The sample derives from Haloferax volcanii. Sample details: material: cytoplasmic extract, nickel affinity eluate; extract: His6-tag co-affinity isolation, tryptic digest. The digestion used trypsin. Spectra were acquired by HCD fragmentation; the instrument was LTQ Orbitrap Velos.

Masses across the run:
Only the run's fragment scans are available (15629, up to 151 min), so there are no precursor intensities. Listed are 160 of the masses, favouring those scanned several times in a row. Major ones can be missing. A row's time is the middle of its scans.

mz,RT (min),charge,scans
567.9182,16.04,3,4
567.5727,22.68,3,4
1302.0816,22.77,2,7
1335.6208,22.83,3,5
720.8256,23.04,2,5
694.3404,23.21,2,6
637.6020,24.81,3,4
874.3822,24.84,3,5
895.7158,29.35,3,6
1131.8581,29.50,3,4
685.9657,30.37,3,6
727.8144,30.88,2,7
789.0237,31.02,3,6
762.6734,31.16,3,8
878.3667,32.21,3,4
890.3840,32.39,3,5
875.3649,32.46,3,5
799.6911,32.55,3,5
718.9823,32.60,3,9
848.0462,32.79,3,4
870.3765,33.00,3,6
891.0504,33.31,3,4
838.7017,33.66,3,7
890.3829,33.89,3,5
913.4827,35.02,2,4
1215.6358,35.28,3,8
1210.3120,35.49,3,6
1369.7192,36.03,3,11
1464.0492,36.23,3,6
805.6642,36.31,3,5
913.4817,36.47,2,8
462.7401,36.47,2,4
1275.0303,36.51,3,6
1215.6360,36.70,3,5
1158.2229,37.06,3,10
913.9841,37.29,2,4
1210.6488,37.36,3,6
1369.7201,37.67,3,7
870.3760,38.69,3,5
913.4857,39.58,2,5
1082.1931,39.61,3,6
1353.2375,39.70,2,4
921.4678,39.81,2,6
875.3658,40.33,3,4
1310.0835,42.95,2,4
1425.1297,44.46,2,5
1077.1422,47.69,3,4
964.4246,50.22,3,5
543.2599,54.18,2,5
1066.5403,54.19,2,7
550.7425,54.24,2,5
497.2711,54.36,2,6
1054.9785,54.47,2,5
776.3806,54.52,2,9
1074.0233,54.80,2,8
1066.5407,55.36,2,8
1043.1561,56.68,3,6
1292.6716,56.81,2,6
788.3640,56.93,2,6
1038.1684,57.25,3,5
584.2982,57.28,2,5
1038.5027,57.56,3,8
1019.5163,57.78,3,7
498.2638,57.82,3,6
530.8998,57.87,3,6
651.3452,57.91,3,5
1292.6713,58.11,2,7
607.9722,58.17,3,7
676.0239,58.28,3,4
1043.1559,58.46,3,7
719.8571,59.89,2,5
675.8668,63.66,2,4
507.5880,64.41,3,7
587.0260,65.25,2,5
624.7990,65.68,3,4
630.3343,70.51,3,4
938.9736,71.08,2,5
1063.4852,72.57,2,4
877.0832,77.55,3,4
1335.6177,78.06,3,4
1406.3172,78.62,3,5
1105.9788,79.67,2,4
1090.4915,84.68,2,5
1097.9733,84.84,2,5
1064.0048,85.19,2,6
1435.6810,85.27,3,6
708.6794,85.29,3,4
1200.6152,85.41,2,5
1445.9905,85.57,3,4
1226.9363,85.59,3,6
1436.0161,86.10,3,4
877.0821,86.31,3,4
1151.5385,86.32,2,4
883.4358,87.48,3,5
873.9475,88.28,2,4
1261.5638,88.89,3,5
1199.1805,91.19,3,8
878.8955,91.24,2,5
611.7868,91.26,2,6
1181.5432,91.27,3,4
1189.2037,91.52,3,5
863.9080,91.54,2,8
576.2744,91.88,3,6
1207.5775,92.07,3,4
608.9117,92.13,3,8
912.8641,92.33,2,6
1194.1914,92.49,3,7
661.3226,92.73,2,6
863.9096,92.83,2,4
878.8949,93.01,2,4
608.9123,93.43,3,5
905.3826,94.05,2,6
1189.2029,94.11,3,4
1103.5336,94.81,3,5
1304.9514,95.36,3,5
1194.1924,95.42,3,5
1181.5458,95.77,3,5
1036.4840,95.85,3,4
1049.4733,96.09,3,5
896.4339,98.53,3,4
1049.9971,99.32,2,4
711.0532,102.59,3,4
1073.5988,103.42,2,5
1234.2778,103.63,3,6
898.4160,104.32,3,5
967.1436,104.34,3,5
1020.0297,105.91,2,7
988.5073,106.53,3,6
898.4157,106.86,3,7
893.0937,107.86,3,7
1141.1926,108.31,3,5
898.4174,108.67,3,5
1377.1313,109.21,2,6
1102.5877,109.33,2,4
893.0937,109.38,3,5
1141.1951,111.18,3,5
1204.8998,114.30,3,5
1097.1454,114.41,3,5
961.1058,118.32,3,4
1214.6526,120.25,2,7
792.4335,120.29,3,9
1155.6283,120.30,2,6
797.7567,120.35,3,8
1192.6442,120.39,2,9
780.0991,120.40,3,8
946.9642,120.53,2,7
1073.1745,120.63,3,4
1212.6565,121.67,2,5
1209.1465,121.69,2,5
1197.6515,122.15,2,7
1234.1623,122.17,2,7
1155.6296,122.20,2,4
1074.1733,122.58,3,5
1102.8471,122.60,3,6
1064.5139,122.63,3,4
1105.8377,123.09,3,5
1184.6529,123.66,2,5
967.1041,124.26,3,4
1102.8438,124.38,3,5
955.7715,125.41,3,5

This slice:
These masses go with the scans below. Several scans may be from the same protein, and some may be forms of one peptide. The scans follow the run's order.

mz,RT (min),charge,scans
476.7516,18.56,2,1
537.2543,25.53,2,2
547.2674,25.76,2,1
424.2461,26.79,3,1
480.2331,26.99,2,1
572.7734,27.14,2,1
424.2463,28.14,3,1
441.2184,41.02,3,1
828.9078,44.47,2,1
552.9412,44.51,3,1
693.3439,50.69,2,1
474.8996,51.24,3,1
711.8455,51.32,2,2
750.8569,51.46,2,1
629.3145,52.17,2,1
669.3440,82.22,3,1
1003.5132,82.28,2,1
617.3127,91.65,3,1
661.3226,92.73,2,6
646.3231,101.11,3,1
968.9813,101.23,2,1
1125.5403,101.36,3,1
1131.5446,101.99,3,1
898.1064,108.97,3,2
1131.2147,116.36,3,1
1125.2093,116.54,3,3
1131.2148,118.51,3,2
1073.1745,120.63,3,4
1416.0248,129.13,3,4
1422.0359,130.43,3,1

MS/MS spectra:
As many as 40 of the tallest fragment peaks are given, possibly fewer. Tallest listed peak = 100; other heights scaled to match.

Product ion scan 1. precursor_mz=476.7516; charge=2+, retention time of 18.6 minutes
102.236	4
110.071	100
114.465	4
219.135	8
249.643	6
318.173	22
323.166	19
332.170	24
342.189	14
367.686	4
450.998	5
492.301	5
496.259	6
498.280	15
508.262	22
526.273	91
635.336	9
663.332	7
First choice: RANPSHASL
P(correct): 95%
Other possibilities: none
From: Translation initiation factor eIF-2B (FQA18_04565, A0A6C0UW22)
Identified fragments:
ion	m/z
y2	219.135
b3	342.189
b5	526.273
b6	663.332
b6 2+	332.170
b7 2+	367.686
b5-H2O	508.262
b6-H2O 2+	323.166
a5	498.280
a6	635.336
Imm-H	110.071

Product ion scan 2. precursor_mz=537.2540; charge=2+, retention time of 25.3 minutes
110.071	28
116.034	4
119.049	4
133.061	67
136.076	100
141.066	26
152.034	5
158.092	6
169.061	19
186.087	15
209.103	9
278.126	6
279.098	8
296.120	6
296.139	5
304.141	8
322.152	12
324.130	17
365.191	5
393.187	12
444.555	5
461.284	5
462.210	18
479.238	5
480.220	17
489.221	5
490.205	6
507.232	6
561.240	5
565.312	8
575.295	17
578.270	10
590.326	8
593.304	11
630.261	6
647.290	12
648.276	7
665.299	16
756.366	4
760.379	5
First choice: ANPSHASLYN
P(correct): 99%
Other possibilities: none
From: Translation initiation factor eIF-2B (FQA18_04565, A0A6C0UW22)
Identified fragments:
ion	m/z
y1	133.061
b2	186.087
b5	507.232
b6	578.270
b7	665.299
y1-NH3	116.034
y2-NH3	279.098
b2-NH3	169.061
b5-H2O	489.221
b5-NH3	490.205
b6-NH3	561.240
b7-H2O	647.290
b7-NH3	648.276
b8-H2O	760.379
a2	158.092
a5	479.238
int HA	209.103
int PSH-H2O	304.141
int PSH	322.152
int PSHA	393.187
int PSHAS	480.220
int PSHASL	593.304
Imm-H	110.071
Imm-Y	136.076

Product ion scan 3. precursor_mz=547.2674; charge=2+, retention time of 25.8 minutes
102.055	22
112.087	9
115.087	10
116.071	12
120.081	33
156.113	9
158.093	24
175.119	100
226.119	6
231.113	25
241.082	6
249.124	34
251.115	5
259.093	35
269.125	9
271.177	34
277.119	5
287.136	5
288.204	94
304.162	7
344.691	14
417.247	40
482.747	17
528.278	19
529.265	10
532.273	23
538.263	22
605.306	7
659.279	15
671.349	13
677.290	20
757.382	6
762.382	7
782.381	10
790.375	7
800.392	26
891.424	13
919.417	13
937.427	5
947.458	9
First choice: EFERDLER
P(correct): 99%
Other possibilities: none
From: Translation initiation factor eIF-2B (FQA18_04565, A0A6C0UW22)
Identified fragments:
ion	m/z
y1	175.119
y2	304.162
y3	417.247
y4	532.273
y5 2+	344.691
y7 2+	482.747
b2	277.119
b5	677.290
b6	790.375
b7	919.417
y1-NH3	158.093
y2-NH3	287.136
y5-NH3	671.349
y6-NH3	800.392
y7-NH3	947.458
b5-H2O	659.279
a1	102.055
a2	249.124
a6	762.382
a7	891.424
precursor-H2O 2+	538.263
Imm-R-NH3	112.087
Imm-F	120.081

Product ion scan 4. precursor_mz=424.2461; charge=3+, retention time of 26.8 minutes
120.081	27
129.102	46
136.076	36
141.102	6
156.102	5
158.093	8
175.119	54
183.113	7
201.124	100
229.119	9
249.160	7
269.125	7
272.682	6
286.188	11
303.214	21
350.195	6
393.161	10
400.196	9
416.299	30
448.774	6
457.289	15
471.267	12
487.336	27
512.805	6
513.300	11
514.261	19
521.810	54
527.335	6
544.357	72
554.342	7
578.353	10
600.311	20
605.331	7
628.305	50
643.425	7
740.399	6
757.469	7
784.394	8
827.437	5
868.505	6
First choice: DLERNVGALKR
P(correct): 99%
Other possibilities: none
From: Translation initiation factor eIF-2B (FQA18_04565, A0A6C0UW22)
Identified fragments:
ion	m/z
y1	175.119
y2	303.214
y3	416.299
y4	487.336
y5	544.357
y5 2+	272.682
y6	643.425
y7	757.469
y8 2+	457.289
y9 2+	521.810
y10 2+	578.353
b2	229.119
b4	514.261
b5	628.305
b7	784.394
y1-NH3	158.093
y2-NH3	286.188
y5-NH3	527.335
y8-NH3 2+	448.774
y9-H2O 2+	512.805
y9-NH3 2+	513.300
a2	201.124
a5	600.311
int ERN	400.196

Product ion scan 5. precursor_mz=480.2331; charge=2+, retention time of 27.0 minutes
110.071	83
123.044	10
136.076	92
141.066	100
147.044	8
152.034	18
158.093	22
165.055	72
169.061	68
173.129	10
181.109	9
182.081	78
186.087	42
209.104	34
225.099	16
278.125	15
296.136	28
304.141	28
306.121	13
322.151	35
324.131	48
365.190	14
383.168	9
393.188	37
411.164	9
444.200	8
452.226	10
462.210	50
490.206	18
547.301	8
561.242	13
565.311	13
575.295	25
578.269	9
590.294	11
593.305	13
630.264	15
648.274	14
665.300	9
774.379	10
Against scan 2, the neutral mass is about 114.04 Da lighter. Recurring here: scan 2's b2, b6 and b7.
First choice: ANPSHASLY
P(correct): 99%
Other possibilities: none
From: Translation initiation factor eIF-2B (FQA18_04565, A0A6C0UW22)
Identified fragments:
ion	m/z
y1	182.081
y5	590.294
y7	774.379
b2	186.087
b6	578.269
b7	665.300
b2-NH3	169.061
b5-NH3	490.206
b6-NH3	561.242
b7-NH3	648.274
a2	158.093
int HA-CO	181.109
int HA	209.104
int SH	225.099
int SHA-H2O	278.125
int SHA	296.136
int PSH-H2O	304.141
int PSH	322.151
int SHAS	383.168
int PSHA	393.188
int PSHASL	593.305
Imm-H	110.071
Imm-Y	136.076

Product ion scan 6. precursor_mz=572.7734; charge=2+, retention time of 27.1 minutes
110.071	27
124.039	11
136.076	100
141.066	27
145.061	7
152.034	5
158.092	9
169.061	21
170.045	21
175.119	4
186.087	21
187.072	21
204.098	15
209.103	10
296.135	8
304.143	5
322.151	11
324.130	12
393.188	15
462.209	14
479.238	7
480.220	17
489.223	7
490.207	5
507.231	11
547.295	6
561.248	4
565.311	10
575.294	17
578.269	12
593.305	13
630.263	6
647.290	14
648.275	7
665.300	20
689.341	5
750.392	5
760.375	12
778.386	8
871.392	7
Compared with scan 2, the neutral mass is about 71.04 Da heavier. The peaks in common include that scan's b2, b5, b6 and b7. Moved by the same mass: that scan's y1 to 204.098 (y2 here).
First choice: ANPSHASLYNA
P(correct): 99%
Other possibilities: none
From: Translation initiation factor eIF-2B (FQA18_04565, A0A6C0UW22)
Identified fragments:
ion	m/z
y2	204.098
b2	186.087
b5	507.231
b6	578.269
b7	665.300
b8	778.386
y2-NH3	187.072
b2-NH3	169.061
b5-H2O	489.223
b5-NH3	490.207
b7-H2O	647.290
b7-NH3	648.275
b8-H2O	760.375
a2	158.092
a5	479.238
a8	750.392
int HA	209.103
int SHA	296.135
int PSH-H2O	304.143
int PSH	322.151
int PSHA	393.188
int PSHAS	480.220
int PSHASL	593.305
Imm-H	110.071
Imm-Y	136.076

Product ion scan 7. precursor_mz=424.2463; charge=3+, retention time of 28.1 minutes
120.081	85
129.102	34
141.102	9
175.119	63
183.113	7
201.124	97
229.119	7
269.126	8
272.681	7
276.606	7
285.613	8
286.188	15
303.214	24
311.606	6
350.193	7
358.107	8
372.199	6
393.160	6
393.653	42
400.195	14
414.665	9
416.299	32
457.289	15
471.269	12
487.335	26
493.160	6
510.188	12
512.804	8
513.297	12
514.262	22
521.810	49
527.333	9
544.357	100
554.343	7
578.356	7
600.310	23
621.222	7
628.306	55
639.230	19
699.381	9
The same precursor as scan 4. Recurring here: that scan's y2, y3, y4, y5, y5 2+, y8 2+, y9 2+ and y10 2+.
First choice: DLERNVGALKR
P(correct): 99%
Other possibilities: none
From: Translation initiation factor eIF-2B (FQA18_04565, A0A6C0UW22)
Identified fragments:
ion	m/z
y1	175.119
y2	303.214
y3	416.299
y4	487.335
y5	544.357
y5 2+	272.681
y8 2+	457.289
y9 2+	521.810
y10 2+	578.356
b2	229.119
b4	514.262
b5	628.306
y2-NH3	286.188
y5-NH3	527.333
y9-H2O 2+	512.804
y9-NH3 2+	513.297
a2	201.124
a5	600.310
int ERN	400.195

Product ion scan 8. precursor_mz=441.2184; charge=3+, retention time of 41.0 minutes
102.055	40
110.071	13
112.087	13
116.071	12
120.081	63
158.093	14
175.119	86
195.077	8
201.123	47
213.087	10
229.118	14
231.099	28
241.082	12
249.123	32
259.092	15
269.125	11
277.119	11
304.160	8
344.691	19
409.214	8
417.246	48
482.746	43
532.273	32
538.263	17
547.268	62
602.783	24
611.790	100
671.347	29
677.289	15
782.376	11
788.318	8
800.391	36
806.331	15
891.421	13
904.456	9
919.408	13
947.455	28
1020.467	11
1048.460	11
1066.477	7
Against scan 3, this peptide measures about 228.11 Da heavier. Shared peaks include that scan's y1, y2, y3, y4, y5 2+ and y7 2+.
First choice: VEEFERDLER
P(correct): 99%
Other possibilities: none
From: Translation initiation factor eIF-2B (FQA18_04565, A0A6C0UW22)
Identified fragments:
ion	m/z
y1	175.119
y2	304.160
y3	417.246
y4	532.273
y5 2+	344.691
y6 2+	409.214
y7 2+	482.746
y8 2+	547.268
y9 2+	611.790
b2	229.118
y1-NH3	158.093
y5-NH3	671.347
y6-NH3	800.391
y7-NH3	947.455
y8-H2O 2+	538.263
y9-H2O 2+	602.783
a2	201.123
int EE-CO	231.099
int EE-H2O	241.082
int EF-CO	249.123
int EE	259.092
int EF	277.119
Imm-E	102.055
Imm-R-NH3	112.087
Imm-F	120.081

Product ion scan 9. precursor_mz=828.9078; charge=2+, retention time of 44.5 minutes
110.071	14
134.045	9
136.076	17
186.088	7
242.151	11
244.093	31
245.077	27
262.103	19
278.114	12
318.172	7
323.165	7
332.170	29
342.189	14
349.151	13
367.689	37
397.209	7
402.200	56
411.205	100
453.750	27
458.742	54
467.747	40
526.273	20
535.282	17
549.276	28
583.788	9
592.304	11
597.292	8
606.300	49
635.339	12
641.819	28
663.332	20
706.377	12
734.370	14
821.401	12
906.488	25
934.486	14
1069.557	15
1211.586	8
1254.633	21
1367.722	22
Against scan 1, this peptide measures about 704.31 Da heavier. Recurring here: scan 1's b3, b5, b6 and b7 2+.
First choice: RANPSHASLYNALQD
P(correct): 99%
Other possibilities: none
From: Translation initiation factor eIF-2B (FQA18_04565, A0A6C0UW22)
Identified fragments:
ion	m/z
y1	134.045
y2	262.103
b3	342.189
b5	526.273
b6	663.332
b7	734.370
b7 2+	367.689
b8	821.401
b8 2+	411.205
b9	934.486
b9 2+	467.747
b10 2+	549.276
b11	1211.586
b11 2+	606.300
b12 2+	641.819
y2-H2O	244.093
y2-NH3	245.077
b8-H2O 2+	402.200
b9-H2O 2+	458.742
b11-H2O 2+	597.292
a6	635.339
a7	706.377
a9	906.488
int AN	186.088
int LQ	242.151
int YN	278.114
int YNA	349.151
Imm-H	110.071
Imm-Y	136.076

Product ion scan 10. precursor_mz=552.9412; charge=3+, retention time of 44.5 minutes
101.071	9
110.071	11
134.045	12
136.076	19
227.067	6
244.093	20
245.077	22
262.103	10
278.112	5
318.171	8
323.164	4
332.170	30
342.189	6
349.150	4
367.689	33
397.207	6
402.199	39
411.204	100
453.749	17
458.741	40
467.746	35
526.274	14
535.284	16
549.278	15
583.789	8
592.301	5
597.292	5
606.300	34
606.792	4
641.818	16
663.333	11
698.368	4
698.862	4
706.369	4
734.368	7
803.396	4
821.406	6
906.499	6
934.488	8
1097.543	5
Same neutral mass as scan 9, at another charge and at about the same time. Recurring here: that scan's b8 2+, b9, b9 2+, b10 2+, b11 2+, b12 2+, y1 and y2.
First choice: RANPSHASLYNALQD
P(correct): 99%
Other possibilities: none
From: Translation initiation factor eIF-2B (FQA18_04565, A0A6C0UW22)
Identified fragments:
ion	m/z
y1	134.045
y2	262.103
b3	342.189
b5	526.274
b6	663.333
b6 2+	332.170
b7	734.368
b7 2+	367.689
b8	821.406
b8 2+	411.204
b9	934.488
b9 2+	467.746
b10	1097.543
b10 2+	549.278
b11 2+	606.300
b12 2+	641.818
b13 2+	698.368
y2-H2O	244.093
y2-NH3	245.077
b6-H2O 2+	323.164
b8-H2O	803.396
b8-H2O 2+	402.199
b9-H2O 2+	458.741
b11-H2O 2+	597.292
int YN	278.112
int YNA	349.150
Imm-Q	101.071
Imm-H	110.071
Imm-Y	136.076

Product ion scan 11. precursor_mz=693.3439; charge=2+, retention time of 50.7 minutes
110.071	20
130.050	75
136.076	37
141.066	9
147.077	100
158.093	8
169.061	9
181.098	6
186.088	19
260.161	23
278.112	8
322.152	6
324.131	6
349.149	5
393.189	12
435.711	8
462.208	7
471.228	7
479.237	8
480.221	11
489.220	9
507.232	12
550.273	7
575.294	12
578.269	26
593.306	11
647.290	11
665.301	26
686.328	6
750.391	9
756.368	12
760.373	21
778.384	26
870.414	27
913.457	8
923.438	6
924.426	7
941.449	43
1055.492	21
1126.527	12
Compared with scan 6, this peptide measures about 241.14 Da heavier. Recurring here: that scan's b2, b5, b6, b7 and b8.
First choice: ANPSHASLYNALQ
P(correct): 99%
Other possibilities: none
From: Translation initiation factor eIF-2B (FQA18_04565, A0A6C0UW22)
Identified fragments:
ion	m/z
y1	147.077
y2	260.161
b2	186.088
b5	507.232
b6	578.269
b7	665.301
b8	778.384
b9	941.449
b9 2+	471.228
b10	1055.492
b11	1126.527
y1-NH3	130.050
b2-NH3	169.061
b5-H2O	489.220
b7-H2O	647.290
b8-H2O	760.373
b9-H2O	923.438
b9-NH3	924.426
a2	158.093
a5	479.237
a6	550.273
a8	750.391
a9	913.457
int YN	278.112
int PSH	322.152
int YNA	349.149
int PSHA	393.189
int PSHAS	480.221
int PSHASL	593.306
Imm-H	110.071
Imm-Y	136.076

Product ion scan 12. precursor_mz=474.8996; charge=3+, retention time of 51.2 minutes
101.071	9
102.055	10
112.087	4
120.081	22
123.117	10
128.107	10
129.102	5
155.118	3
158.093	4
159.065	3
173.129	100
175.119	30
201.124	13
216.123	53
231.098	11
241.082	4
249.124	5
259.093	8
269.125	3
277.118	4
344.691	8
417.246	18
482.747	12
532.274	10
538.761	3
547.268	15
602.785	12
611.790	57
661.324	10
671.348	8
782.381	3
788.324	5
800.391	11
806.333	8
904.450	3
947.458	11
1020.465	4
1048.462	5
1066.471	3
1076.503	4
Compared with scan 8, this peptide measures about 101.04 Da heavier. Recurring here: that scan's y1, y3, y4, y5 2+, y7 2+, y8 2+ and y9 2+.
First choice: TVEEFERDLER
P(correct): 99%
Other possibilities: none
From: Translation initiation factor eIF-2B (FQA18_04565, A0A6C0UW22)
Identified fragments:
ion	m/z
y1	175.119
y3	417.246
y4	532.274
y5 2+	344.691
y7 2+	482.747
y8 2+	547.268
y9 2+	611.790
y10 2+	661.324
b2	201.124
y1-NH3	158.093
y5-NH3	671.348
y6-NH3	800.391
y7-NH3	947.458
y8-NH3	1076.503
y9-H2O 2+	602.785
a2	173.129
int EE-CO	231.098
int EE-H2O	241.082
int EF-CO	249.124
int EE	259.093
int EF	277.118
Imm-E	102.055
Imm-R-NH3	112.087
Imm-F	120.081

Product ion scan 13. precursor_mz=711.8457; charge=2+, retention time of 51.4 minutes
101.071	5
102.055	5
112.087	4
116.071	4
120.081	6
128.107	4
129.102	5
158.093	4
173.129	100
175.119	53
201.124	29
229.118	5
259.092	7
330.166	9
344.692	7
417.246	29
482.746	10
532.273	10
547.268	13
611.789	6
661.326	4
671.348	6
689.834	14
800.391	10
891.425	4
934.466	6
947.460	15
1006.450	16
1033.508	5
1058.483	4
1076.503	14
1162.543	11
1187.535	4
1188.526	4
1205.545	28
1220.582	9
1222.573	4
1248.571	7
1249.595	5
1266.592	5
Same neutral mass as scan 12, in a different charge state and at about the same time. The peaks in common include that scan's y1, y3, y4, y5 2+, y7 2+, y8 2+, y9 2+ and y10 2+.
First choice: TVEEFERDLER
P(correct): 99%
Other possibilities: none
From: Translation initiation factor eIF-2B (FQA18_04565, A0A6C0UW22)
Identified fragments:
ion	m/z
y1	175.119
y3	417.246
y4	532.273
y5 2+	344.692
y7 2+	482.746
y8 2+	547.268
y9	1222.573
y9 2+	611.789
y10 2+	661.326
b2	201.124
b3	330.166
b7	891.425
b8	1006.450
b10	1248.571
y1-NH3	158.093
y5-NH3	671.348
y6-NH3	800.391
y7-NH3	947.460
y8-NH3	1076.503
y9-NH3	1205.545
a2	173.129
a10	1220.582
int VE	229.118
int EE	259.092
Imm-E	102.055
Imm-R-NH3	112.087
Imm-F	120.081

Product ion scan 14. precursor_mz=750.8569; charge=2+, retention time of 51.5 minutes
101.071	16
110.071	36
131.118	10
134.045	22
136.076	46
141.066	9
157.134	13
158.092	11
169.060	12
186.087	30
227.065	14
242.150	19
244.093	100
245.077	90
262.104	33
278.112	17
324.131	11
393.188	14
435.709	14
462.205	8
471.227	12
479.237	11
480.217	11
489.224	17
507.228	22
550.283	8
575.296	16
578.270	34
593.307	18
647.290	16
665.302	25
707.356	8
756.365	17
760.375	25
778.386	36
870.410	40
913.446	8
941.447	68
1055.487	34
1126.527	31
Relative to scan 11, the neutral mass is about 115.03 Da heavier. Recurring here: scan 11's b5, b6, b7, b8, b9, b9 2+, b10 and b11. Moved by the same mass: that scan's y1 to 262.104 (y2 here).
First choice: ANPSHASLYNALQD
P(correct): 99%
Other possibilities: none
From: Translation initiation factor eIF-2B (FQA18_04565, A0A6C0UW22)
Identified fragments:
ion	m/z
y1	134.045
y2	262.104
b2	186.087
b5	507.228
b6	578.270
b7	665.302
b8	778.386
b9	941.447
b9 2+	471.227
b10	1055.487
b11	1126.527
y2-H2O	244.093
y2-NH3	245.077
b2-NH3	169.060
b5-H2O	489.224
b7-H2O	647.290
b8-H2O	760.375
a2	158.092
a5	479.237
a9	913.446
int LQ	242.150
int YN	278.112
int PSHA	393.188
int PSHAS	480.217
int PSHASL	593.307
Imm-Q	101.071
Imm-H	110.071
Imm-Y	136.076

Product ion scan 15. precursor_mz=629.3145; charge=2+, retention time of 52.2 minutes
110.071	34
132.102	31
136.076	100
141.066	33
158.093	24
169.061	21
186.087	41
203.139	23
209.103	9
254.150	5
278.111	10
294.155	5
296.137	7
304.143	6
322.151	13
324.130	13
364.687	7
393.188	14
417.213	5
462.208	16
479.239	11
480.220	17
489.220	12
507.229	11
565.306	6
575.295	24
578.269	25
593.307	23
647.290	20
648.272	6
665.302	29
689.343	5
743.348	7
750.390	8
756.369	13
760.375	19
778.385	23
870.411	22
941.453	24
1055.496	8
Relative to scan 6, this peptide measures about 113.08 Da heavier. Recurring here: that scan's b2, b5, b6, b7 and b8.
First choice: ANPSHASLYNAL
P(correct): 99%
Other possibilities: none
From: Translation initiation factor eIF-2B (FQA18_04565, A0A6C0UW22)
Identified fragments:
ion	m/z
y1	132.102
y2	203.139
b2	186.087
b5	507.229
b6	578.269
b7	665.302
b8	778.385
b9	941.453
b10	1055.496
y9-H2O 2+	479.239
b2-NH3	169.061
b5-H2O	489.220
b7-H2O	647.290
b7-NH3	648.272
b8-H2O	760.375
a2	158.093
a8	750.390
int HA	209.103
int SHA	296.137
int PSH-H2O	304.143
int PSH	322.151
int PSHA	393.188
int PSHAS	480.220
int PSHASL	593.307
Imm-H	110.071
Imm-Y	136.076

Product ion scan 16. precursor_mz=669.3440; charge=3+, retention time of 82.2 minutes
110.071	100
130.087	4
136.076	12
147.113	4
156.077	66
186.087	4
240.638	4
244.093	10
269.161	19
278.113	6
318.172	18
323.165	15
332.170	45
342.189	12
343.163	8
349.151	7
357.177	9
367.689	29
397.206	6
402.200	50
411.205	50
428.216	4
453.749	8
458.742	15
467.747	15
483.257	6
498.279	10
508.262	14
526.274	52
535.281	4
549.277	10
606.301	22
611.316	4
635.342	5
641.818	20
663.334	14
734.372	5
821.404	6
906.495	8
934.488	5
Compared with scan 10, this peptide measures about 349.21 Da heavier. Shared peaks include that scan's b7 2+, b8, b8 2+, b9, b9 2+, b10 2+, b11 2+ and b12 2+. Shifted by that mass: scan 10's y1 to 483.257 (y4 here), y2 to 611.316 (y5 here).
First choice: RANPSHASLYNALQDVLH
P(correct): 99%
Other possibilities: none
From: Translation initiation factor eIF-2B (FQA18_04565, A0A6C0UW22)
Identified fragments:
ion	m/z
y1	156.077
y2	269.161
y4	483.257
y5	611.316
b3	342.189
b5	526.274
b6	663.334
b6 2+	332.170
b7	734.372
b7 2+	367.689
b8	821.404
b8 2+	411.205
b9	934.488
b9 2+	467.747
b10 2+	549.277
b11 2+	606.301
b12 2+	641.818
b5-H2O	508.262
b6-H2O 2+	323.165
b8-H2O 2+	402.200
b9-H2O 2+	458.742
a5	498.279
a6	635.342
a9	906.495
int AN	186.087
int QD	244.093
int YN	278.113
int QDV	343.163
int YNA	349.151
int LQD	357.177
int ALQD	428.216
Imm-H	110.071
Imm-Y	136.076

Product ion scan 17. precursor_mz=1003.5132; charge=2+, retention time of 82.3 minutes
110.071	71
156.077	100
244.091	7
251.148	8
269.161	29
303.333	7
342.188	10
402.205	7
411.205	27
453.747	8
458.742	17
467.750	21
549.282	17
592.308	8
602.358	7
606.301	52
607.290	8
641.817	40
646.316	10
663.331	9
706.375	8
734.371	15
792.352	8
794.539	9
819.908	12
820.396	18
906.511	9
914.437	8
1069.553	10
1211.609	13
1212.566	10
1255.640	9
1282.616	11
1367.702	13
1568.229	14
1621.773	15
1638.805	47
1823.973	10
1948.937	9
The same neutral mass as scan 16, at another charge and at about the same time. The peaks in common include that scan's b6, b7, b9 2+, b10 2+, b11 2+, b12 2+, y1 and y2.
First choice: RANPSHASLYNALQDVLH
P(correct): 99%
Other possibilities: none
From: Translation initiation factor eIF-2B (FQA18_04565, A0A6C0UW22)
Identified fragments:
ion	m/z
y1	156.077
y2	269.161
b3	342.188
b6	663.331
b7	734.371
b9 2+	467.750
b10 2+	549.282
b11	1211.609
b11 2+	606.301
b12	1282.616
b12 2+	641.817
b15	1638.805
b15 2+	819.908
y6-H2O	706.375
y11-NH3	1255.640
b6-NH3	646.316
b9-H2O 2+	458.742
b15-NH3	1621.773
int QD	244.091
Imm-H	110.071

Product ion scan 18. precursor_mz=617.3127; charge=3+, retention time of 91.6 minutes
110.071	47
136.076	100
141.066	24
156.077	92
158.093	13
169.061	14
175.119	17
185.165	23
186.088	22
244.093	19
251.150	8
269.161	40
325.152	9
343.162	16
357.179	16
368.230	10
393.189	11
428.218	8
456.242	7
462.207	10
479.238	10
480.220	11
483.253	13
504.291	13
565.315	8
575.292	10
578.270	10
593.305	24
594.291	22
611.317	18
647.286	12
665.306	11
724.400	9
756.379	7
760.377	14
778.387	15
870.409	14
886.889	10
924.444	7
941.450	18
Compared with scan 16, the neutral mass is about 156.09 Da lighter. The peaks in common include that scan's y1, y2, y4 and y5. Shifted by that mass: scan 16's b7 to 578.270 (b6 here), b8 to 665.306 (b7 here), b9 to 778.387 (b8 here).
First choice: ANPSHASLYNALQDVLH
P(correct): 99%
Other possibilities: none
From: Translation initiation factor eIF-2B (FQA18_04565, A0A6C0UW22)
Identified fragments:
ion	m/z
y1	156.077
y2	269.161
y3	368.230
y4	483.253
y5	611.317
y6	724.400
b2	186.088
b6	578.270
b7	665.306
b8	778.387
b9	941.450
y2-H2O	251.150
y5-NH3	594.291
b2-NH3	169.061
b7-H2O	647.286
b8-H2O	760.377
a2	158.093
int QD	244.093
int QDV	343.162
int LQD	357.179
int PSHA	393.189
int ALQD	428.218
int PSHAS	480.220
int PSHASL	593.305
Imm-H	110.071
Imm-Y	136.076

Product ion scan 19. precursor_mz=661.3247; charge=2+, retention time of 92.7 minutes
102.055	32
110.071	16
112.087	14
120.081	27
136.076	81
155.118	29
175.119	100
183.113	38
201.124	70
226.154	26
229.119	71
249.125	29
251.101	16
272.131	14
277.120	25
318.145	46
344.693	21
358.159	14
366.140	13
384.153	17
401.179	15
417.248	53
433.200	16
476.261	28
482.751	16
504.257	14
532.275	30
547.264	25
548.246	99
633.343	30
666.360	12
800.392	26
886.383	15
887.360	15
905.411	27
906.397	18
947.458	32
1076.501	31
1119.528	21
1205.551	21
The same neutral mass as scan 8, at another charge, but 52 min later. The peaks in common include scan 8's b2, y1, y3, y4, y5 2+, y7 2+ and y8 2+.
First choice: VEEFERDLER
P(correct): 99%
Other possibilities: none
From: Translation initiation factor eIF-2B (FQA18_04565, A0A6C0UW22)
Identified fragments:
ion	m/z
y1	175.119
y3	417.248
y4	532.275
y5 2+	344.693
y7 2+	482.751
y8 2+	547.264
b2	229.119
b3	358.159
b7	905.411
y6-NH3	800.392
y7-NH3	947.458
y8-NH3	1076.501
y9-NH3	1205.551
a2	201.124
int EF-CO	249.125
int EF	277.120
int ERD	401.179
int FERD	548.246
Imm-E	102.055
Imm-R-NH3	112.087
Imm-F	120.081

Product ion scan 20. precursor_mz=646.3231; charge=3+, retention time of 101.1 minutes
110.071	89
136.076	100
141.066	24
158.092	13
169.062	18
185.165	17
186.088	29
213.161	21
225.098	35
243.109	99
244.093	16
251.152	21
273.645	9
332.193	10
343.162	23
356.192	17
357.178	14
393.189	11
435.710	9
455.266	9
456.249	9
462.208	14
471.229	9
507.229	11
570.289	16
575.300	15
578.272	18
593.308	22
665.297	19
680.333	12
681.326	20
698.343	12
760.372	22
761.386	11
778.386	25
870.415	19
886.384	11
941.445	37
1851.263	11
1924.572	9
Relative to scan 18, this peptide measures about 87.03 Da heavier. Shared peaks include that scan's b2, b6, b7, b8 and b9. Shifted by that mass: that scan's y1 to 243.109 (y2 here), y2 to 356.192 (y3 here), y3 to 455.266 (y4 here), y4 to 570.289 (y5 here), y5 to 698.343 (y6 here).
First choice: ANPSHASLYNALQDVLHS
P(correct): 99%
Other possibilities: none
From: Translation initiation factor eIF-2B (FQA18_04565, A0A6C0UW22)
Identified fragments:
ion	m/z
y2	243.109
y3	356.192
y4	455.266
y5	570.289
y6	698.343
b2	186.088
b5	507.229
b6	578.272
b7	665.297
b8	778.386
b9	941.445
b9 2+	471.229
y2-H2O	225.098
y6-H2O	680.333
y6-NH3	681.326
b2-NH3	169.062
b8-H2O	760.372
a2	158.092
int VL-CO	185.165
int VL	213.161
int QD	244.093
int LH	251.152
int QDV	343.162
int LQD	357.178
int PSHA	393.189
int LQDV	456.249
int PSHASL	593.308
Imm-H	110.071
Imm-Y	136.076

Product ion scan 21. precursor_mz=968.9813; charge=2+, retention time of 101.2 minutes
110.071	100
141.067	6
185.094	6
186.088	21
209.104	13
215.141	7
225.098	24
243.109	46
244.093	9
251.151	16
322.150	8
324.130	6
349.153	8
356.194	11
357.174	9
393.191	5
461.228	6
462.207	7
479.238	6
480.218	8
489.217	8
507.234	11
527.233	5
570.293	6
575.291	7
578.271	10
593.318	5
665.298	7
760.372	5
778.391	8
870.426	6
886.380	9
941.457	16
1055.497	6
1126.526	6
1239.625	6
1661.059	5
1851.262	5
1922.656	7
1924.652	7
Same neutral mass as scan 20, at another charge and at about the same time. The peaks in common include scan 20's b5, b6, b7, b8, b9, y2, y3 and y5.
First choice: ANPSHASLYNALQDVLHS
P(correct): 99%
Other possibilities: none
From: Translation initiation factor eIF-2B (FQA18_04565, A0A6C0UW22)
Identified fragments:
ion	m/z
y2	243.109
y3	356.194
y5	570.293
b2	186.088
b5	507.234
b6	578.271
b7	665.298
b8	778.391
b9	941.457
b10	1055.497
b11	1126.526
b12	1239.625
y2-H2O	225.098
b5-H2O	489.217
b8-H2O	760.372
a5	479.238
int PS	185.094
int HA	209.104
int QD	244.093
int LH	251.151
int YNA	349.153
int PSHA	393.191
Imm-H	110.071

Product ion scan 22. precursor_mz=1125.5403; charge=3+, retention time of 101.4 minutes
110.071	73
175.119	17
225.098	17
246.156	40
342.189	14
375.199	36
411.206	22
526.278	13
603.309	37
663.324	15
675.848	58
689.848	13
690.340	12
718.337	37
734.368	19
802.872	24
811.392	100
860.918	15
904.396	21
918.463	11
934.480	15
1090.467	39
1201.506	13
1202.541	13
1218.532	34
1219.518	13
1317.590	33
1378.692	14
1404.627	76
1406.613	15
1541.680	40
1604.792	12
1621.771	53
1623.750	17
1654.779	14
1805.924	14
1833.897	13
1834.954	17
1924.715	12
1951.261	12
Against scan 17, the neutral mass is about 1368.59 Da heavier. Shared peaks include scan 17's b3, b6 and b7.
First choice: RANPSHASLYN[-17.0265]ALQDVLHSVQGEADDLDEAR
P(correct): 70%
Other possibilities: anything else (prob. 30%)
From: Translation initiation factor eIF-2B (FQA18_04565, A0A6C0UW22), if the peptide is right
Identified fragments:
ion	m/z
y1	175.119
y2	246.156
y3	375.199
y5	603.309
y6	718.337
y8	904.396
y10	1090.467
y11	1218.532
y12	1317.590
y13	1404.627
y14	1541.680
y15	1654.779
b3	342.189
b5	526.278
b6	663.324
b7	734.368
b8 2+	411.206
b9	934.480
b13	1378.692
b13 2+	689.848
b15	1621.771
b15 2+	811.392
b16 2+	860.918
y11-NH3	1201.506
b15-NH3 2+	802.872
int SH	225.098
Imm-H	110.071

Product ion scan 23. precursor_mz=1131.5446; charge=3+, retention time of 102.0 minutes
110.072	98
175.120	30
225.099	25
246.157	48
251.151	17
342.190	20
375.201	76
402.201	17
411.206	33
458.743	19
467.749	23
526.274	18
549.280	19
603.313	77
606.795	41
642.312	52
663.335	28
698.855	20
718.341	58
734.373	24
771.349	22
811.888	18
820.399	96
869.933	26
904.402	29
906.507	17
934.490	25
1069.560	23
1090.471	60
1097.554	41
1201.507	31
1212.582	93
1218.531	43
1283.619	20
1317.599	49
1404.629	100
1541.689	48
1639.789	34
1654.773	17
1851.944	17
Compared with scan 17, the neutral mass is about 1386.60 Da heavier. Shared peaks include scan 17's b3, b6, b7, b9 2+ and b10 2+.
First choice: RANPSHASLYN[+0.9840]ALQDVLHSVQGEADDLDEAR
P(correct): 99%
Other possibilities: none
From: Translation initiation factor eIF-2B (FQA18_04565, A0A6C0UW22)
Identified fragments:
ion	m/z
y1	175.120
y2	246.157
y3	375.201
y5	603.313
y6	718.341
y8	904.402
y10	1090.471
y11	1218.531
y12	1317.599
y13	1404.629
y14	1541.689
y14 2+	771.349
y15	1654.773
b3	342.190
b5	526.274
b6	663.335
b7	734.373
b8 2+	411.206
b9	934.490
b9 2+	467.749
b10	1097.554
b10 2+	549.280
b11	1212.582
b11 2+	606.795
b12	1283.619
b12 2+	642.312
b13 2+	698.855
b15	1639.789
b15 2+	820.399
b16 2+	869.933
b17	1851.944
y11-NH3	1201.507
b8-H2O 2+	402.201
b9-H2O 2+	458.743
b15-NH3 2+	811.888
a10	1069.560
int SH	225.099
int LH	251.151
Imm-H	110.072

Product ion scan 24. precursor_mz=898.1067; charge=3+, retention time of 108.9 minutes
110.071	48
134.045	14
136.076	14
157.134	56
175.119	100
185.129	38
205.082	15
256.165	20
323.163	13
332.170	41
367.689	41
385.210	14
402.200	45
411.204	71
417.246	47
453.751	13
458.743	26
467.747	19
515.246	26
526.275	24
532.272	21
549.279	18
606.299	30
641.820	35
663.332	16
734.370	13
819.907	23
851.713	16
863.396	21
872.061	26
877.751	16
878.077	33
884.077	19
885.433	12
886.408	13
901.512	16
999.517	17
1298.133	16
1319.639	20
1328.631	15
Relative to scan 17, this peptide measures about 686.29 Da heavier. Shared peaks include that scan's b6, b7, b9 2+, b10 2+, b11 2+, b12 2+ and b15 2+.
First choice: RANPSHASLYNALQDVLHSVQGEAD
P(correct): 90%
Other possibilities: none
From: Translation initiation factor eIF-2B (FQA18_04565, A0A6C0UW22)
Identified fragments:
ion	m/z
y1	134.045
y2	205.082
b5	526.275
b6	663.332
b6 2+	332.170
b7	734.370
b7 2+	367.689
b8 2+	411.204
b9 2+	467.747
b10 2+	549.279
b11 2+	606.299
b12 2+	641.820
b15 2+	819.907
b6-H2O 2+	323.163
b8-H2O 2+	402.200
b9-H2O 2+	458.743
int AL-CO	157.134
int AL	185.129
Imm-H	110.071
Imm-Y	136.076

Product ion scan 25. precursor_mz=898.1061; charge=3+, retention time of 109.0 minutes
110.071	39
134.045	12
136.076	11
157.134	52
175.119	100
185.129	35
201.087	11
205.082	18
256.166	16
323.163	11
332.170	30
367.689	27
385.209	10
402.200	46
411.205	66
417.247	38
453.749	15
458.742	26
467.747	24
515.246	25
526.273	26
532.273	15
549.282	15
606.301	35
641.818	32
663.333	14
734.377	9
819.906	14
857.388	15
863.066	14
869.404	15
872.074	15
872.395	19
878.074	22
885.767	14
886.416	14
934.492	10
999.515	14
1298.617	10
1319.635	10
Same precursor as scan 24 and at about the same time. Shared peaks include that scan's b8 2+, b9 2+, b10 2+, b11 2+, b12 2+, b15 2+, y1 and y2.
First choice: RANPSHASLYNALQDVLHSVQGEAD
P(correct): 90%
Other possibilities: none
From: Translation initiation factor eIF-2B (FQA18_04565, A0A6C0UW22)
Identified fragments:
ion	m/z
y1	134.045
y2	205.082
b5	526.273
b6	663.333
b6 2+	332.170
b7	734.377
b7 2+	367.689
b8 2+	411.205
b9	934.492
b9 2+	467.747
b10 2+	549.282
b11 2+	606.301
b12 2+	641.818
b15 2+	819.906
b6-H2O 2+	323.163
b8-H2O 2+	402.200
b9-H2O 2+	458.742
int AL-CO	157.134
int AL	185.129
int EA	201.087
Imm-H	110.071
Imm-Y	136.076

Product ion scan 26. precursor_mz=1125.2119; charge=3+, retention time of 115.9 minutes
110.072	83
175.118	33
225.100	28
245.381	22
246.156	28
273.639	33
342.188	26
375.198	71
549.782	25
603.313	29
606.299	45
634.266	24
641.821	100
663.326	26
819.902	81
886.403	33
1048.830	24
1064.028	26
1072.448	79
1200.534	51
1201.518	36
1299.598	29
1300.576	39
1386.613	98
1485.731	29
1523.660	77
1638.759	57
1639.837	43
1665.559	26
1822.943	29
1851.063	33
First choice: RANPSHASLYNALQDVLHSVQGEAD[-18.0106]DLDEAR
P(correct): 40%
Other possibilities: RANPSHASLYNALQDVLHSVQGEADD[-18.0106]LDEAR (prob. 40%); anything else (prob. 20%)
From: Translation initiation factor eIF-2B (FQA18_04565, A0A6C0UW22)
Identified fragments (best match):
ion	m/z
y1	175.118
y2	246.156
y3	375.198
y5	603.313
y8	886.403
y10	1072.448
y11	1200.534
y12	1299.598
y13	1386.613
y14	1523.660
b3	342.188
b6	663.326
b11 2+	606.299
b12 2+	641.821
b15 2+	819.902
int SH	225.100
Imm-H	110.072

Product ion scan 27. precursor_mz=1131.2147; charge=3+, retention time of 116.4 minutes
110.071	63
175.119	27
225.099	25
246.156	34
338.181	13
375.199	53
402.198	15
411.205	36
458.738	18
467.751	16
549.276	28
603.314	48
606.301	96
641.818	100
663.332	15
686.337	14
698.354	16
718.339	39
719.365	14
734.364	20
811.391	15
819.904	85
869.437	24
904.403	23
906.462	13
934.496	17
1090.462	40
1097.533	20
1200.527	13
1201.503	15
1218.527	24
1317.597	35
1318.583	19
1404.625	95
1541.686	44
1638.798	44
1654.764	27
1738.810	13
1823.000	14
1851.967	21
Relative to scan 23, this peptide measures about 0.99 Da lighter. Shared peaks include scan 23's y6, y8, y10, y11, y12, y13, y14 and y15. Moved by the same mass, divided by the ion's charge: that scan's b11 2+ to 606.301, b12 2+ to 641.818, b13 2+ to 698.354, b15 to 1638.798, b15 2+ to 819.904.
First choice: RANPSHASLYNALQDVLHSVQGEADDLDEAR
P(correct): 99%
Other possibilities: none
From: Translation initiation factor eIF-2B (FQA18_04565, A0A6C0UW22)
Identified fragments:
ion	m/z
y1	175.119
y2	246.156
y3	375.199
y5	603.314
y6	718.339
y8	904.403
y10	1090.462
y11	1218.527
y12	1317.597
y13	1404.625
y14	1541.686
y15	1654.764
b6	663.332
b7	734.364
b8 2+	411.205
b9	934.496
b9 2+	467.751
b10 2+	549.276
b11 2+	606.301
b12 2+	641.818
b13 2+	698.354
b15	1638.798
b15 2+	819.904
b16 2+	869.437
y11-NH3	1201.503
b8-H2O 2+	402.198
b9-H2O 2+	458.738
b15-NH3 2+	811.391
int SH	225.099
int LHS	338.181
Imm-H	110.071

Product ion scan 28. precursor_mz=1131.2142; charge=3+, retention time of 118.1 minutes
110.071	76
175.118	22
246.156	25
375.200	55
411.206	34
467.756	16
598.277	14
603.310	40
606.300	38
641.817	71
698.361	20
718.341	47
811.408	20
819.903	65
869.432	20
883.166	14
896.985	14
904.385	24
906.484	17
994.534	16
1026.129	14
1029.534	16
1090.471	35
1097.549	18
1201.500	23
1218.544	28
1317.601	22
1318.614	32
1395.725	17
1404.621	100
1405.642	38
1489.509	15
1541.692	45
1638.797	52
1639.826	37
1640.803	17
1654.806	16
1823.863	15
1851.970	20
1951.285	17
The same precursor as scan 27, but 2 min later. The peaks in common include that scan's y5, y6, y8, y10, y11, y12, y13 and y14.
First choice: RANPSHASLYNALQDVLHSVQGEADDLDEAR
P(correct): 99%
Other possibilities: none
From: Translation initiation factor eIF-2B (FQA18_04565, A0A6C0UW22)
Identified fragments:
ion	m/z
y1	175.118
y2	246.156
y3	375.200
y5	603.310
y6	718.341
y8	904.385
y10	1090.471
y11	1218.544
y12	1317.601
y13	1404.621
y14	1541.692
b8 2+	411.206
b10	1097.549
b11 2+	606.300
b12 2+	641.817
b13	1395.725
b13 2+	698.361
b15	1638.797
b15 2+	819.903
b16 2+	869.432
y11-NH3	1201.500
Imm-H	110.071
y12 13C	1318.614

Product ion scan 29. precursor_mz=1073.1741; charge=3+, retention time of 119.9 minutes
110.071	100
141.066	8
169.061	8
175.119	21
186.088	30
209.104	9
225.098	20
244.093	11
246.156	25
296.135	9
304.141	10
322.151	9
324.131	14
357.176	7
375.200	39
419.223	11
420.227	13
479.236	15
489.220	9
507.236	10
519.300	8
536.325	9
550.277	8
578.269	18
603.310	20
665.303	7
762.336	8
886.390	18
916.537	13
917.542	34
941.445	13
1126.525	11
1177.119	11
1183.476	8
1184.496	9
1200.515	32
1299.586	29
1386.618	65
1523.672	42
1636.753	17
First choice: ANPSHASLYNALQDVLHSVQGEAD[-18.0106]DLDEAR
P(correct): 45%
Other possibilities: ANPSHASLYNALQDVLHSVQGEADD[-18.0106]LDEAR (prob. 45%); anything else (prob. 10%)
From: Translation initiation factor eIF-2B (FQA18_04565, A0A6C0UW22)
Identified fragments (best match):
ion	m/z
y1	175.119
y2	246.156
y3	375.200
y5	603.310
y8	886.390
y11	1200.515
y12	1299.586
y13	1386.618
y14	1523.672
y14 2+	762.336
y15	1636.753
b2	186.088
b5	507.236
b6	578.269
b7	665.303
b9	941.445
b11	1126.525
y11-NH3	1183.476
b2-NH3	169.061
b5-H2O	489.220
a5	479.236
a6	550.277
int HA	209.104
int SH	225.098
int QD	244.093
int SHA	296.135
int PSH-H2O	304.141
int PSH	322.151
int LQD	357.176
Imm-H	110.071

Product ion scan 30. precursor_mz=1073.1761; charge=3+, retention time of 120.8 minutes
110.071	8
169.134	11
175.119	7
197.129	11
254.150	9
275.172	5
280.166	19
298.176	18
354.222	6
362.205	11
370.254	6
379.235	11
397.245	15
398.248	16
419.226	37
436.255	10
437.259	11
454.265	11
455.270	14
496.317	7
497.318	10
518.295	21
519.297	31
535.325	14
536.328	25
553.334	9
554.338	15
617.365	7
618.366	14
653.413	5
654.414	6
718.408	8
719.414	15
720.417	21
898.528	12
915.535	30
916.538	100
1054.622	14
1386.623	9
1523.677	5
First choice: ANPSHASLYNALQDVLHSVQGEAD[-18.0106]DLDEAR
P(correct): 10%
Other possibilities: ANPSHASLYNALQDVLHSVQGEADD[-18.0106]LDEAR (prob. 10%); ANPSHASLYNALQDVLHSVQGEADDLD[-18.0106]EAR (prob. 10%); anything else (prob. 70%)
From: Translation initiation factor eIF-2B (FQA18_04565, A0A6C0UW22), if the peptide is right
Identified fragments (best match):
ion	m/z
y1	175.119
y13	1386.623
y14	1523.677
Imm-H	110.071

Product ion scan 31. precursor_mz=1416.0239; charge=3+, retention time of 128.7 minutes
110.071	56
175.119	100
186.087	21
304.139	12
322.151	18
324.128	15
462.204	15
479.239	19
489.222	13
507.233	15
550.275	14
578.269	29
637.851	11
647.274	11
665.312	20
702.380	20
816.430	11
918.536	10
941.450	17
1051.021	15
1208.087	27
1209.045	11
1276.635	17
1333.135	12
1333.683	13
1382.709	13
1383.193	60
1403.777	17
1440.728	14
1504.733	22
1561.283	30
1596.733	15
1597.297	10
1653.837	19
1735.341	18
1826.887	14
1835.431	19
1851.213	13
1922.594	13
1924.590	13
First choice: ANPSHASLYNALQDVLHSVQGEAD[-18.0106]DLDEARELTLSTIDR
P(correct): 15%
Other possibilities: ANPSHASLYNALQDVLHSVQGEADD[-18.0106]LDEARELTLSTIDR (prob. 15%); ANPSHASLYNALQDVLHSVQGE[-18.0106]ADDLDEARELTLSTIDR (prob. 5%); anything else (prob. 65%)
From: Translation initiation factor eIF-2B (FQA18_04565, A0A6C0UW22), if the peptide is right
Identified fragments (best match):
ion	m/z
y1	175.119
y8	918.536
y11 2+	637.851
y12	1403.777
y12 2+	702.380
y14 2+	816.430
y19 2+	1051.021
y22 2+	1208.087
y23 2+	1276.635
y24 2+	1333.135
y25 2+	1382.709
b2	186.087
b5	507.233
b6	578.269
b7	665.312
b9	941.450
y16-NH3	1826.887
b5-H2O	489.222
a5	479.239
a6	550.275
int PSH-H2O	304.139
int PSH	322.151
Imm-H	110.071

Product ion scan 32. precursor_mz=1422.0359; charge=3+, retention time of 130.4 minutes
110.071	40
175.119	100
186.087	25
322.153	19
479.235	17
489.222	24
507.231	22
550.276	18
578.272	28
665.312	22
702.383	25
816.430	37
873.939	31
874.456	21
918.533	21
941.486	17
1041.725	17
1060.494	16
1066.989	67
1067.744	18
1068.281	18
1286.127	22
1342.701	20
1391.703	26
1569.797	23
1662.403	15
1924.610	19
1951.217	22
Relative to scan 21, this peptide measures about 2327.14 Da heavier. Shared peaks include that scan's b2, b5, b6 and b7.
First choice: ANPSHASLYNALQDVLHSVQGEADDLDEARELTLSTIDR
P(correct): 90%
Other possibilities: none
From: Translation initiation factor eIF-2B (FQA18_04565, A0A6C0UW22)
Identified fragments:
ion	m/z
y1	175.119
y8	918.533
y12 2+	702.383
y14 2+	816.430
y15 2+	873.939
y25 2+	1391.703
y28 2+	1569.797
b2	186.087
b5	507.231
b6	578.272
b7	665.312
b5-H2O	489.222
a6	550.276
int PSH	322.153
Imm-H	110.071

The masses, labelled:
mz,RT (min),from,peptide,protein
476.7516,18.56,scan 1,RANPSHASL,Translation initiation factor eIF-2B (A0A6C0UW22)
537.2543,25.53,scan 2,ANPSHASLYN,Translation initiation factor eIF-2B (A0A6C0UW22)
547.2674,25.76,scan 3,EFERDLER,Translation initiation factor eIF-2B (A0A6C0UW22)
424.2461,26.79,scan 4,DLERNVGALKR,Translation initiation factor eIF-2B (A0A6C0UW22)
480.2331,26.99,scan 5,ANPSHASLY,Translation initiation factor eIF-2B (A0A6C0UW22)
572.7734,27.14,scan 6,ANPSHASLYNA,Translation initiation factor eIF-2B (A0A6C0UW22)
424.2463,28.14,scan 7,DLERNVGALKR,Translation initiation factor eIF-2B (A0A6C0UW22)
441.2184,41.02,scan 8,VEEFERDLER,Translation initiation factor eIF-2B (A0A6C0UW22)
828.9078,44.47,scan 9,RANPSHASLYNALQD,Translation initiation factor eIF-2B (A0A6C0UW22)
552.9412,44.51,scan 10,RANPSHASLYNALQD,Translation initiation factor eIF-2B (A0A6C0UW22)
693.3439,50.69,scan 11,ANPSHASLYNALQ,Translation initiation factor eIF-2B (A0A6C0UW22)
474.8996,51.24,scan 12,TVEEFERDLER,Translation initiation factor eIF-2B (A0A6C0UW22)
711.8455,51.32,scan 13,TVEEFERDLER,Translation initiation factor eIF-2B (A0A6C0UW22)
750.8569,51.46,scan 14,ANPSHASLYNALQD,Translation initiation factor eIF-2B (A0A6C0UW22)
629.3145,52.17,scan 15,ANPSHASLYNAL,Translation initiation factor eIF-2B (A0A6C0UW22)
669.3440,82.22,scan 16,RANPSHASLYNALQDVLH,Translation initiation factor eIF-2B (A0A6C0UW22)
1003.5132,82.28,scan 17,RANPSHASLYNALQDVLH,Translation initiation factor eIF-2B (A0A6C0UW22)
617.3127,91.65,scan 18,ANPSHASLYNALQDVLH,Translation initiation factor eIF-2B (A0A6C0UW22)
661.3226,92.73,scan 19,VEEFERDLER,Translation initiation factor eIF-2B (A0A6C0UW22)
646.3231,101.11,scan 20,ANPSHASLYNALQDVLHS,Translation initiation factor eIF-2B (A0A6C0UW22)
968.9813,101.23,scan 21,ANPSHASLYNALQDVLHS,Translation initiation factor eIF-2B (A0A6C0UW22)
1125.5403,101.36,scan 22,RANPSHASLYN[-17.0265]ALQDVLHSVQGEADDLDEAR (uncertain),"Translation initiation factor eIF-2B (A0A6C0UW22), if the peptide is right"
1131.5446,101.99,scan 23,RANPSHASLYN[+0.9840]ALQDVLHSVQGEADDLDEAR,Translation initiation factor eIF-2B (A0A6C0UW22)
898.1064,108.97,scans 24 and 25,RANPSHASLYNALQDVLHSVQGEAD,Translation initiation factor eIF-2B (A0A6C0UW22)
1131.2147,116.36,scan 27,RANPSHASLYNALQDVLHSVQGEADDLDEAR,Translation initiation factor eIF-2B (A0A6C0UW22)
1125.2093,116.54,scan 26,RANPSHASLYNALQDVLHSVQGEAD[-18.0106]DLDEAR (site uncertain),Translation initiation factor eIF-2B (A0A6C0UW22)
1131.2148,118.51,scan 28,RANPSHASLYNALQDVLHSVQGEADDLDEAR,Translation initiation factor eIF-2B (A0A6C0UW22)
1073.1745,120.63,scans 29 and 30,ANPSHASLYNALQDVLHSVQGEAD[-18.0106]DLDEAR (site uncertain),Translation initiation factor eIF-2B (A0A6C0UW22)
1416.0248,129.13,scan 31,ANPSHASLYNALQDVLHSVQGEAD[-18.0106]DLDEARELTLSTIDR (only a guess),"Translation initiation factor eIF-2B (A0A6C0UW22), if the peptide is right"
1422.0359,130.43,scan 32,ANPSHASLYNALQDVLHSVQGEADDLDEARELTLSTIDR,Translation initiation factor eIF-2B (A0A6C0UW22)

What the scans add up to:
- Scans 1, 2, 3, 4, 5, 6, 7, 8, 9, 10, 11, 12, 13, 14, 15, 16, 17, 18, 19, 20, 21, 23, 24, 25, 26, 27, 28, 29 and 32: 19 peptides of Translation initiation factor eIF-2B (FQA18_04565, A0A6C0UW22). These scans cover residues 38-94 of its 282 residues. Scans 22, 30 and 31 may belong here too.